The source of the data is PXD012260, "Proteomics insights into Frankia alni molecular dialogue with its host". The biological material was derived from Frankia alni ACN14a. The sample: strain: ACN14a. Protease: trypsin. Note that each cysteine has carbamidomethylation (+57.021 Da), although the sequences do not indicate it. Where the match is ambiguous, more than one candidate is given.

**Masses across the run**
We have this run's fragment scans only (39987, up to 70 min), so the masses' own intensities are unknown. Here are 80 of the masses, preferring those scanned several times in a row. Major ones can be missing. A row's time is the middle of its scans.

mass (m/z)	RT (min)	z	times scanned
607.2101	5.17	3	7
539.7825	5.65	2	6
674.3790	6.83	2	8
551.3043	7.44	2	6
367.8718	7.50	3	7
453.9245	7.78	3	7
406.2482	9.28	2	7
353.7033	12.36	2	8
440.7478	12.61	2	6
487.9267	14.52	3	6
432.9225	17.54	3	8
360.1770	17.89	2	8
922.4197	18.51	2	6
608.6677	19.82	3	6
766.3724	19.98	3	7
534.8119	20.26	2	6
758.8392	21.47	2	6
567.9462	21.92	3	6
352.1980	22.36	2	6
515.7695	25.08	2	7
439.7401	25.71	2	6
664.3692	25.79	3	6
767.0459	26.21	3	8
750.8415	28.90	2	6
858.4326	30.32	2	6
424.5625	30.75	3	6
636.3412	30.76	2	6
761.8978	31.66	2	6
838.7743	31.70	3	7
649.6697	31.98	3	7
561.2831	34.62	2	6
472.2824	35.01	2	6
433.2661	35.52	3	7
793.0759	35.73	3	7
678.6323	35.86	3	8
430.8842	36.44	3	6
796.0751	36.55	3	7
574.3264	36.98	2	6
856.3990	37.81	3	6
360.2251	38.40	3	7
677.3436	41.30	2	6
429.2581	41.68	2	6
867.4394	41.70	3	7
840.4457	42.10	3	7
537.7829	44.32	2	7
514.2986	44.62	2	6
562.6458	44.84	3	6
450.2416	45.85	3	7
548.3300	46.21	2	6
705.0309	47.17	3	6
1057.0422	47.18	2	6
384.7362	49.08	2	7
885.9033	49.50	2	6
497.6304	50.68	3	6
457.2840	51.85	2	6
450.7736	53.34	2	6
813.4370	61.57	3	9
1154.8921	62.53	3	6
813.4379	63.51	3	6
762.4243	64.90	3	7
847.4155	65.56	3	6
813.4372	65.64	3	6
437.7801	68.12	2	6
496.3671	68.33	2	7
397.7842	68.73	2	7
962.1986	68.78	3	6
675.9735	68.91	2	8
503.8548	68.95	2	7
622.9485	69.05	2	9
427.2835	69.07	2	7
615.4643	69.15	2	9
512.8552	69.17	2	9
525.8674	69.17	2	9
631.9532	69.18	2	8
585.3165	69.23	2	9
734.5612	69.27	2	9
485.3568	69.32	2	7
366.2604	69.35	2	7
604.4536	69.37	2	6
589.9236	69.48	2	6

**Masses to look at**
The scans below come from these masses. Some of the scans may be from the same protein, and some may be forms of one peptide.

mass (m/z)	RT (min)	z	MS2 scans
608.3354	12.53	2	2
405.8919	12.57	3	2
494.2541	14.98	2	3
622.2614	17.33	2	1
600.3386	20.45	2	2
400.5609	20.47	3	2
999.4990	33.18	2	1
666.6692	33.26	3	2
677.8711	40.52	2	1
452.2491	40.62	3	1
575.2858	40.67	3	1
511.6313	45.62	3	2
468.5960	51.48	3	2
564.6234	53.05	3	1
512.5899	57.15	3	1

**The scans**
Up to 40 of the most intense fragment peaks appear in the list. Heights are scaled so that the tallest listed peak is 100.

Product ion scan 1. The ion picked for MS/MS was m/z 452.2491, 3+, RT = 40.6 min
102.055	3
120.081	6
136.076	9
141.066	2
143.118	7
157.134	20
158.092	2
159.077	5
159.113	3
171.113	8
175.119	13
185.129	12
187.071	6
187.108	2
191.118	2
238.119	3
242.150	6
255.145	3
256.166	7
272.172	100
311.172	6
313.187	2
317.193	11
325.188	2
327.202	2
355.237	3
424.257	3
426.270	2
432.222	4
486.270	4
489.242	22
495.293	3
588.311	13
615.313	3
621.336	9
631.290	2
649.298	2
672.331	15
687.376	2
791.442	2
Peak labels:
  102.055 imm(E)
  141.066 int(AS-H2O)
  143.118 int(AV-CO)
  157.134 a2
  158.092 y1-NH3
  159.077 int(AS)
  159.113 int(SV-CO)
  171.113 int(AV)
  175.119 y1
  185.129 b2
  187.071 int(GE)
  187.108 int(SV)
  242.150 int(AVA)
  255.145 y2-NH3
  256.166 b3
  272.172 y2
  313.187 int(AVAA)
  355.237 b4
  426.270 b5
  486.270 y4
  615.313 y5
  672.331 y6
Proposed peptide: ALAVAASVGEVDPR, probability 99%
Source protein: Enoyl-CoA hydratase/isomerase (FRAAL1641, Q0RQ80)
Probable co-eluting peptide: FGPTTYVVGDAAR [z=3] - y3 317.193, y4 432.222, y5 489.242, y6 588.311, y7 687.376

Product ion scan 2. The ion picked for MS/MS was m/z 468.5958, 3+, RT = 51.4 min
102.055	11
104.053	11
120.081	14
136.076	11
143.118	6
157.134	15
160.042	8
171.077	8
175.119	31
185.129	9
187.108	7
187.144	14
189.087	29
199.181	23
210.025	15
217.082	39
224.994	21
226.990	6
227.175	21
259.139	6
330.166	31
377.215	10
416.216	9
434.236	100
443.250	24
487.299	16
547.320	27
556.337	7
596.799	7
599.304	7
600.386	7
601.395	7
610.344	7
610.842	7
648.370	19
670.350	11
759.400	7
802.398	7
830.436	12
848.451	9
Peak labels:
  102.055 imm(E)
  157.134 int(IA-CO)
  175.119 y1
  185.129 int(IA)
  189.087 a2
  199.181 int(IL-CO)
  217.082 b2
  227.175 int(IL)
  259.139 y2-NH3
  330.166 b3
  377.215 y3
  416.216 y8-NH3 2+
  434.236 y4
  443.250 b4
  547.320 y5
  556.337 b5
  648.370 y6
  759.400 y7-H2O
  830.436 y8-H2O
  848.451 y8
Proposed peptide: SEILIAETLGTTR, probability 99%
Source protein: Enoyl-CoA hydratase/isomerase (FRAAL1641, Q0RQ80)

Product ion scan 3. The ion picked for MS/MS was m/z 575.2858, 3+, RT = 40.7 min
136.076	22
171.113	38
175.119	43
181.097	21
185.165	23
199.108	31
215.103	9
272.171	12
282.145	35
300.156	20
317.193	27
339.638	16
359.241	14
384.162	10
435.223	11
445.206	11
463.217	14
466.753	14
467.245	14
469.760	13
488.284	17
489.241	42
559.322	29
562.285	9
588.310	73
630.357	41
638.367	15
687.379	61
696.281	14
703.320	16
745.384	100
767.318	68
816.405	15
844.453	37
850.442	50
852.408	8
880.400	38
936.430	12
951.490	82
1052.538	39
Peak labels:
  175.119 y1
  339.638 b6-H2O 2+
  359.241 y3
  384.162 b7 2+
  488.284 y4
  559.322 y5
  630.357 y6
  696.281 b6
  703.320 b7-CH4SO
  745.384 y7
  767.318 b7
  816.405 b8-CH4SO
  844.453 y8
  852.408 a8
  880.400 b8
Proposed peptide: RM[+15.9949]SM[+15.9949]TGALVDAAEALR, probability 99%
Source protein: Enoyl-CoA hydratase/isomerase (FRAAL1641, Q0RQ80)

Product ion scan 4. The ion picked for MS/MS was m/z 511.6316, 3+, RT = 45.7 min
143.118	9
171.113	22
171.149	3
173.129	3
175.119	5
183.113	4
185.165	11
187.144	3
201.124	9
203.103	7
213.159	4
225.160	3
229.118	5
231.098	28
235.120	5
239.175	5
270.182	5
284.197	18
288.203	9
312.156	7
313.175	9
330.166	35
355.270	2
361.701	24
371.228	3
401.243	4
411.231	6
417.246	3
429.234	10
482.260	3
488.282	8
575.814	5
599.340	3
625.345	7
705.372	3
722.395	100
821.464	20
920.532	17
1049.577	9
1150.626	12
Peak labels:
  143.118 a2
  171.113 b2
  173.129 int(VT-CO)
  175.119 y1
  183.113 int(VT-H2O)
  185.165 int(LV-CO)
  201.124 int(VT)
  203.103 int(TE-CO)
  213.159 int(LV)
  229.118 int(EV)
  231.098 int(TE)
  235.120 int(PH)
  270.182 int(GLV)
  284.197 b3
  288.203 y2
  312.156 int(VTE-H2O)
  313.175 y5 2+
  330.166 int(VTE)
  361.701 y6 2+
  371.228 int(GLVT)
  411.231 y7 2+
  417.246 y3
  429.234 int(VTEV)
  488.282 y4
  575.814 y10 2+
  625.345 y5
  705.372 y6-NH3
  722.395 y6
  821.464 y7
  920.532 y8
  1049.577 y9
  1150.626 y10
Proposed peptide: IGLVTEVVPHAELR, probability 99%
Source protein: Enoyl-CoA hydratase/isomerase (FRAAL1641, Q0RQ80)

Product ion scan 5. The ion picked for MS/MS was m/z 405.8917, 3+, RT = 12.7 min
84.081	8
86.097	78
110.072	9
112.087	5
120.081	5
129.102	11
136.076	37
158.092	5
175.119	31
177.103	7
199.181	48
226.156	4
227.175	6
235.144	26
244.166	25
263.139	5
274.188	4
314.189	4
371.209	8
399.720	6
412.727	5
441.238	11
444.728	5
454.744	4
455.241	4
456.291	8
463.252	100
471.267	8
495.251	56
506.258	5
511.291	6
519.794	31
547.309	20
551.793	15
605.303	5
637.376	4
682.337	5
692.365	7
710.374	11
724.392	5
Peak labels:
  86.097 imm(L/I)
  112.087 imm(R-NH3)
  158.092 y1-NH3
  175.119 y1
  199.181 a2
  227.175 b2
  314.189 y5 2+
  371.209 y6 2+
  412.727 b7-H2O 2+
  444.728 y7 2+
  463.252 y8-CH4SO 2+
  471.267 y4
  495.251 y8 2+
  519.794 y9-CH4SO 2+
  551.793 y9 2+
  724.392 y6-NH3
Proposed peptide: LITM[+15.9949]NRPQAR, probability 99%
Source protein: Enoyl-CoA hydratase/isomerase (FRAAL1641, Q0RQ80)

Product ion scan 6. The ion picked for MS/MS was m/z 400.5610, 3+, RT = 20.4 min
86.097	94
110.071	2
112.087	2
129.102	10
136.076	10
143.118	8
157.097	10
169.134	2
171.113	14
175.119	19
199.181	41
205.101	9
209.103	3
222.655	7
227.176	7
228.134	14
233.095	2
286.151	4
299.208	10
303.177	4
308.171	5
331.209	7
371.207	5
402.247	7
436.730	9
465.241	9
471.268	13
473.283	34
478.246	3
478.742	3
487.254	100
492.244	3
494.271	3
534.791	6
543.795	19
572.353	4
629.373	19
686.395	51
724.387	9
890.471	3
Against scan 5, the neutral mass is about 15.99 Da lighter. The peaks in common include that scan's b2, y1, y4 and y6 2+. Moved by the same mass, divided by the ion's charge: that scan's y7 2+ to 436.730, y8 2+ to 487.254, y9 2+ to 543.795.
Peak labels:
  86.097 imm(L/I)
  112.087 imm(R-NH3)
  175.119 y1
  199.181 a2
  205.101 int(TM-CO)
  227.176 b2
  233.095 int(TM)
  371.207 y6 2+
  436.730 y7 2+
  471.268 y4
  478.246 y8-H2O 2+
  478.742 y8-NH3 2+
  487.254 y8 2+
  534.791 y9-H2O 2+
  543.795 y9 2+
  724.387 y6-NH3
Proposed peptide: LITMNRPQAR, probability 95%
Source protein: Enoyl-CoA hydratase/isomerase (FRAAL1641, Q0RQ80)

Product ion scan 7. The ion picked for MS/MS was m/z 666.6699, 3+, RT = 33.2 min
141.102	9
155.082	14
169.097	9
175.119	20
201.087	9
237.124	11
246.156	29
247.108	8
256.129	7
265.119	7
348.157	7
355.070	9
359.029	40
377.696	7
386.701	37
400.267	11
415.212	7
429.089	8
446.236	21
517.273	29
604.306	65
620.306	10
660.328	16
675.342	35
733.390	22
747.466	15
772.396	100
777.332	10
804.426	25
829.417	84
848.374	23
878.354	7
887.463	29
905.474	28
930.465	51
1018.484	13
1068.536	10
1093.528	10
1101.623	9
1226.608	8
Peak labels:
  141.102 int(PA-CO)
  155.082 int(GP)
  169.097 int(PA)
  175.119 y1
  201.087 int(AE)
  237.124 int(TY-CO)
  246.156 y2
  247.108 int(TY-H2O)
  256.129 int(TGP)
  265.119 int(TY)
  377.696 y8-H2O 2+
  386.701 y8 2+
  415.212 y9 2+
  446.236 y4
  517.273 y5
  604.306 y6
  620.306 b6
  675.342 y7
  733.390 b7
  772.396 y8
  804.426 b8
  829.417 y9
  887.463 b9-H2O
  905.474 b9
  930.465 y10
  1068.536 b10
  1093.528 y11
  1226.608 b12
Proposed peptide: KVYGDGIATYTGPASAAEAR, probability 99%
Source protein: Enoyl-CoA hydratase/isomerase (FRAAL1641, Q0RQ80)

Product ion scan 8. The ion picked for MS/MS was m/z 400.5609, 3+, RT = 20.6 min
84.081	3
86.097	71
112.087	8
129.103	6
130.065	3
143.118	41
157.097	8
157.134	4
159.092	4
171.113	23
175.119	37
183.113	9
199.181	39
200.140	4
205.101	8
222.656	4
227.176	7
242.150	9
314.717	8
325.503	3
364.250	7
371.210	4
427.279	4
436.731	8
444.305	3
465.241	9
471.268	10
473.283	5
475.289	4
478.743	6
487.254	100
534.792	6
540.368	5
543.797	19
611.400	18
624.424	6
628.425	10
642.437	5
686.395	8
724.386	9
Same precursor as scan 6 and at about the same time. Shared peaks include that scan's b2, y1, y4, y6 2+, y7 2+, y8 2+ and y9 2+.
Peak labels:
  86.097 imm(L/I)
  112.087 imm(R-NH3)
  175.119 y1
  199.181 a2
  227.176 b2
  371.210 y6 2+
  436.731 y7 2+
  471.268 y4
  478.743 y8-NH3 2+
  487.254 y8 2+
  534.792 y9-H2O 2+
  543.797 y9 2+
  724.386 y6-NH3
Proposed peptide: LITMNRPQAR, probability 99%
Source protein: Enoyl-CoA hydratase/isomerase (FRAAL1641, Q0RQ80)

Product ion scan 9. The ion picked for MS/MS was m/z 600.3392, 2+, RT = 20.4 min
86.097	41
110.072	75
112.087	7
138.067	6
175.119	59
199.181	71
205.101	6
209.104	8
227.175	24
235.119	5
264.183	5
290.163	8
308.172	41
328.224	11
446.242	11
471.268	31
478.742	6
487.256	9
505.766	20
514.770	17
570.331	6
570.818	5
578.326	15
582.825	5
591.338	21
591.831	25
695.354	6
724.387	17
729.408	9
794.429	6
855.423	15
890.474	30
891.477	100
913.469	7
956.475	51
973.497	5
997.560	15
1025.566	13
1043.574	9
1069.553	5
The same neutral mass as scan 6, in a different charge state and at about the same time. Shared peaks include scan 6's b2, y1, y4 and y8 2+.
Peak labels:
  86.097 imm(L/I)
  112.087 imm(R-NH3)
  175.119 y1
  199.181 a2
  227.175 b2
  328.224 b3
  471.268 y4
  478.742 y8-NH3 2+
  487.256 y8 2+
  591.338 precursor-H2O 2+
  724.387 y6-NH3
  729.408 b6
  855.423 y7-NH3
  956.475 y8-NH3
  973.497 y8
  997.560 a9
  1025.566 b9
  1069.553 y9-NH3
Proposed peptide: LITMNRPQAR, probability 90%
Source protein: Enoyl-CoA hydratase/isomerase (FRAAL1641, Q0RQ80)

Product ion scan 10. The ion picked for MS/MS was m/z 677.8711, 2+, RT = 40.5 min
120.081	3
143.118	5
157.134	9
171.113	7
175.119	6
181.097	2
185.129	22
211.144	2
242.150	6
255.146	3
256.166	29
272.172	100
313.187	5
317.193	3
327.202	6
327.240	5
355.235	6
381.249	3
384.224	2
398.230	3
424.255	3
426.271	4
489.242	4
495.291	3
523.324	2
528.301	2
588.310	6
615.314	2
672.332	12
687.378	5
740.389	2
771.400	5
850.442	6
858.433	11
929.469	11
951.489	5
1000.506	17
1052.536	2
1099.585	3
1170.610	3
The same neutral mass as scan 1, in a different charge state and at about the same time. Recurring here: scan 1's b2, b3, b4, b5, y1, y2, y5 and y6.
Peak labels:
  143.118 int(AV-CO)
  157.134 a2
  171.113 int(AV)
  175.119 y1
  185.129 b2
  242.150 int(AVA)
  255.146 y2-NH3
  256.166 b3
  272.172 y2
  313.187 int(AVAA)
  327.240 a4
  355.235 b4
  426.271 b5
  615.314 y5
  672.332 y6
  771.400 y7
  858.433 y8
  929.469 y9
  1000.506 y10
  1099.585 y11
  1170.610 y12
Proposed peptide: ALAVAASVGEVDPR, probability 99%
Source protein: Enoyl-CoA hydratase/isomerase (FRAAL1641, Q0RQ80)
Probable co-eluting peptide: FGPTTYVVGDAAR [z=2] - y3 317.193, y5 489.242, y6 588.310, y7 687.378, y8 850.442, y9 951.489, y10 1052.536

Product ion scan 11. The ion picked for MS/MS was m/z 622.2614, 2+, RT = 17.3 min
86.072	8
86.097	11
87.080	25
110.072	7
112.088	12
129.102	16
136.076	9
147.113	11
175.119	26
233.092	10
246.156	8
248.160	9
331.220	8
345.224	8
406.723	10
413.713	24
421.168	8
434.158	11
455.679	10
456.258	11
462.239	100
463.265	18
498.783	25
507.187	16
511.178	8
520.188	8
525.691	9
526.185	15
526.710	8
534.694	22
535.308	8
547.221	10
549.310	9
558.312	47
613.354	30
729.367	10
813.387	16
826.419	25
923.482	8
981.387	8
Peak labels: none made
Proposed peptide: unknown

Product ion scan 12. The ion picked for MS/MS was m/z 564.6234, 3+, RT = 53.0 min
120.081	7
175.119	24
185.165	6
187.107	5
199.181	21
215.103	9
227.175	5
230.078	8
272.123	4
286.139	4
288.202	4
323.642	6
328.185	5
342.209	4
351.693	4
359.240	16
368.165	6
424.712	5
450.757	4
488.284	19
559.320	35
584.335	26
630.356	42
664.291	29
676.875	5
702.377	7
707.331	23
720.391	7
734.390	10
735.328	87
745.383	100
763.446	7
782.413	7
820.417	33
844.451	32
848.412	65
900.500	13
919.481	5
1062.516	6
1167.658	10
Compared with scan 3, this peptide measures about 31.99 Da lighter. Shared peaks include that scan's y1, y3, y4, y5, y6, y7 and y8. Moved by the same mass, divided by the ion's charge: that scan's b6 to 664.291, b7 to 735.328, b7 2+ to 368.165, b8 to 848.412.
Peak labels:
  175.119 y1
  187.107 int(VD-CO)
  215.103 int(VD)
  272.123 int(AAE)
  286.139 int(VDA)
  288.202 y2
  323.642 b6-H2O 2+
  328.185 int(LVD)
  359.240 y3
  368.165 b7 2+
  424.712 b8 2+
  488.284 y4
  559.320 y5
  630.356 y6
  664.291 b6
  707.331 a7
  735.328 b7
  745.383 y7
  820.417 a8
  844.451 y8
  848.412 b8
  1062.516 b10
Proposed peptide: RMSMTGALVDAAEALR, probability 99%
Source protein: Enoyl-CoA hydratase/isomerase (FRAAL1641, Q0RQ80)

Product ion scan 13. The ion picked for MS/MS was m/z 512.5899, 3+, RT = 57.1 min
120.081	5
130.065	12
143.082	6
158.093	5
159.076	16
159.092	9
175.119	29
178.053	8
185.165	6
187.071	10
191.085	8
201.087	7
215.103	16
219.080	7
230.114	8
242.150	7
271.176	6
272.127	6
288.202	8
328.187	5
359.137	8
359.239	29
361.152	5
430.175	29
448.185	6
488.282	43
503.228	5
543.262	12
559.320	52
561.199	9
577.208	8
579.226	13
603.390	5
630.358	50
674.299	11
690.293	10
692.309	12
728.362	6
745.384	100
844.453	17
Relative to scan 12, this peptide measures about 156.10 Da lighter. Recurring here: that scan's y1, y2, y3, y4, y5, y6, y7 and y8. Moved by the same mass: that scan's b7 to 579.226 (b6 here), b8 to 692.309 (b7 here).
Peak labels:
  143.082 int(AA)
  158.093 y1-NH3
  159.076 int(TG)
  175.119 y1
  187.071 int(DA)
  191.085 a2
  201.087 int(AE)
  215.103 int(VD)
  219.080 b2
  230.114 int(TGA)
  242.150 int(GAL)
  271.176 y2-NH3
  288.202 y2
  328.187 int(LVD)
  359.239 y3
  361.152 int(MTGA)
  488.282 y4
  559.320 y5
  579.226 b6
  630.358 y6
  674.299 b7-H2O
  692.309 b7
  728.362 y7-NH3
  745.384 y7
  844.453 y8
Proposed peptide: MSMTGALVDAAEALR, probability 99%
Source protein: Enoyl-CoA hydratase/isomerase (FRAAL1641, Q0RQ80)

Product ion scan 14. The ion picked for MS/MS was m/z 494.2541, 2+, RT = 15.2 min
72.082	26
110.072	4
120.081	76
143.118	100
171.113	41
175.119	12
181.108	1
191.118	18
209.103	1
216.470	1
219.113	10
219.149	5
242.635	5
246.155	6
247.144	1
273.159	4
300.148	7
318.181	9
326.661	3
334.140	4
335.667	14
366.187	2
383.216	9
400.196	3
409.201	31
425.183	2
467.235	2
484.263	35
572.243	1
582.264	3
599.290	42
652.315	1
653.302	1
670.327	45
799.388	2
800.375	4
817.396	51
Peak labels:
  72.082 imm(V)
  110.072 imm(H)
  120.081 imm(F)
  143.118 a2
  171.113 b2
  175.119 y1
  181.108 int(HA-CO)
  191.118 int(FA-CO)
  209.103 int(HA)
  219.113 int(FA)
  219.149 int(VF-CO)
  242.635 y4 2+
  246.155 y2
  247.144 int(VF)
  300.148 y5 2+
  318.181 b3
  326.661 y6-H2O 2+
  334.140 int(FAD)
  335.667 y6 2+
  366.187 y3-NH3
  383.216 y3
  400.196 y7-H2O 2+
  409.201 y7 2+
  467.235 y4-NH3
  484.263 y4
  582.264 y5-NH3
  599.290 y5
  652.315 y6-H2O
  653.302 y6-NH3
  670.327 y6
  799.388 y7-H2O
  800.375 y7-NH3
  817.396 y7
Proposed peptide: AVFADTHAR, probability 99%
Source protein: Enoyl-CoA hydratase/isomerase (FRAAL1641, Q0RQ80)

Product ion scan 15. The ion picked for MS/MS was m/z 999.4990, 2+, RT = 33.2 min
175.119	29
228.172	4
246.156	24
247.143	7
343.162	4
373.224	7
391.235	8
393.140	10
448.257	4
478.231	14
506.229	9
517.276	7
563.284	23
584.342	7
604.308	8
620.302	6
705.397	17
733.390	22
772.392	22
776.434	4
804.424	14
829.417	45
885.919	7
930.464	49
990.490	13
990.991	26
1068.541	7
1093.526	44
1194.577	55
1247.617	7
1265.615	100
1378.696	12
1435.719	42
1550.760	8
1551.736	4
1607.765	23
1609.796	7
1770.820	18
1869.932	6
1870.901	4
Same neutral mass as scan 7, in a different charge state and at about the same time. Recurring here: that scan's y1, y2, y5, y6, y8, y9, y10 and y11.
Peak labels:
  175.119 y1
  228.172 b2
  246.156 y2
  343.162 int(GDGI)
  373.224 b3-H2O
  391.235 b3
  393.140 int(YGDG)
  448.257 b4
  517.276 y5
  563.284 b5
  604.308 y6
  620.302 b6
  705.397 a7
  733.390 b7
  772.392 y8
  776.434 a8
  804.424 b8
  829.417 y9
  885.919 y18 2+
  930.464 y10
  990.490 precursor-H2O 2+
  990.991 precursor-NH3 2+
  1068.541 b10
  1093.526 y11
  1194.577 y12
  1247.617 y13-H2O
  1265.615 y13
  1378.696 y14
  1435.719 y15
  1550.760 y16
  1607.765 y17
  1770.820 y18
Proposed peptide: KVYGDGIATYTGPASAAEAR, probability 99%
Source protein: Enoyl-CoA hydratase/isomerase (FRAAL1641, Q0RQ80)

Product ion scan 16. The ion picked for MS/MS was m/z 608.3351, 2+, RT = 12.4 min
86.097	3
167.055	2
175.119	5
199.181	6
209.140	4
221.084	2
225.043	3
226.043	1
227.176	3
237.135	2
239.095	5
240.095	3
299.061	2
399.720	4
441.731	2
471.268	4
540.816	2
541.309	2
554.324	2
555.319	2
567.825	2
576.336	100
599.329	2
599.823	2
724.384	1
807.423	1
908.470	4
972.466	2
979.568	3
The same neutral mass as scan 5, at another charge and at about the same time. Recurring here: scan 5's b2, y1 and y4.
Peak labels:
  86.097 imm(L/I)
  175.119 y1
  199.181 a2
  227.176 b2
  471.268 y4
  576.336 precursor-CH4SO 2+
  599.329 precursor-H2O 2+
  599.823 precursor-NH3 2+
  724.384 y6-NH3
  972.466 y8-NH3
Proposed peptide: LITM[+15.9949]NRPQAR, probability 90%
Source protein: Enoyl-CoA hydratase/isomerase (FRAAL1641, Q0RQ80)

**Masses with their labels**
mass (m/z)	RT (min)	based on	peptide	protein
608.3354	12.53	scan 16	LITM[+15.9949]NRPQAR	Enoyl-CoA hydratase/isomerase (Q0RQ80)
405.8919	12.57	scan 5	LITM[+15.9949]NRPQAR	Enoyl-CoA hydratase/isomerase (Q0RQ80)
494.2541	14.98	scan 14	AVFADTHAR	Enoyl-CoA hydratase/isomerase (Q0RQ80)
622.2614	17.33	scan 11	unlabelled	-
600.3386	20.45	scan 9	LITMNRPQAR	Enoyl-CoA hydratase/isomerase (Q0RQ80)
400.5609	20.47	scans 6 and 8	LITMNRPQAR	Enoyl-CoA hydratase/isomerase (Q0RQ80)
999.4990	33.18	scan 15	KVYGDGIATYTGPASAAEAR	Enoyl-CoA hydratase/isomerase (Q0RQ80)
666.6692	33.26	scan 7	KVYGDGIATYTGPASAAEAR	Enoyl-CoA hydratase/isomerase (Q0RQ80)
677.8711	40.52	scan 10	ALAVAASVGEVDPR	Enoyl-CoA hydratase/isomerase (Q0RQ80)
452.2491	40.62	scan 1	ALAVAASVGEVDPR	Enoyl-CoA hydratase/isomerase (Q0RQ80)
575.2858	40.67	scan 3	RM[+15.9949]SM[+15.9949]TGALVDAAEALR	Enoyl-CoA hydratase/isomerase (Q0RQ80)
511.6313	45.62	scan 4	IGLVTEVVPHAELR	Enoyl-CoA hydratase/isomerase (Q0RQ80)
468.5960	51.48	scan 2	SEILIAETLGTTR	Enoyl-CoA hydratase/isomerase (Q0RQ80)
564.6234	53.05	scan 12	RMSMTGALVDAAEALR	Enoyl-CoA hydratase/isomerase (Q0RQ80)
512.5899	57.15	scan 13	MSMTGALVDAAEALR	Enoyl-CoA hydratase/isomerase (Q0RQ80)

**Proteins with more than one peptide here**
- Scans 1, 2, 3, 4, 5, 6, 7, 8, 9, 10, 12, 13, 14, 15 and 16: 8 peptides of Enoyl-CoA hydratase/isomerase (FRAAL1641, Q0RQ80). These scans cover residues 17-39, 139-147, 171-200, 203-216 and 223-242 of its 274 residues.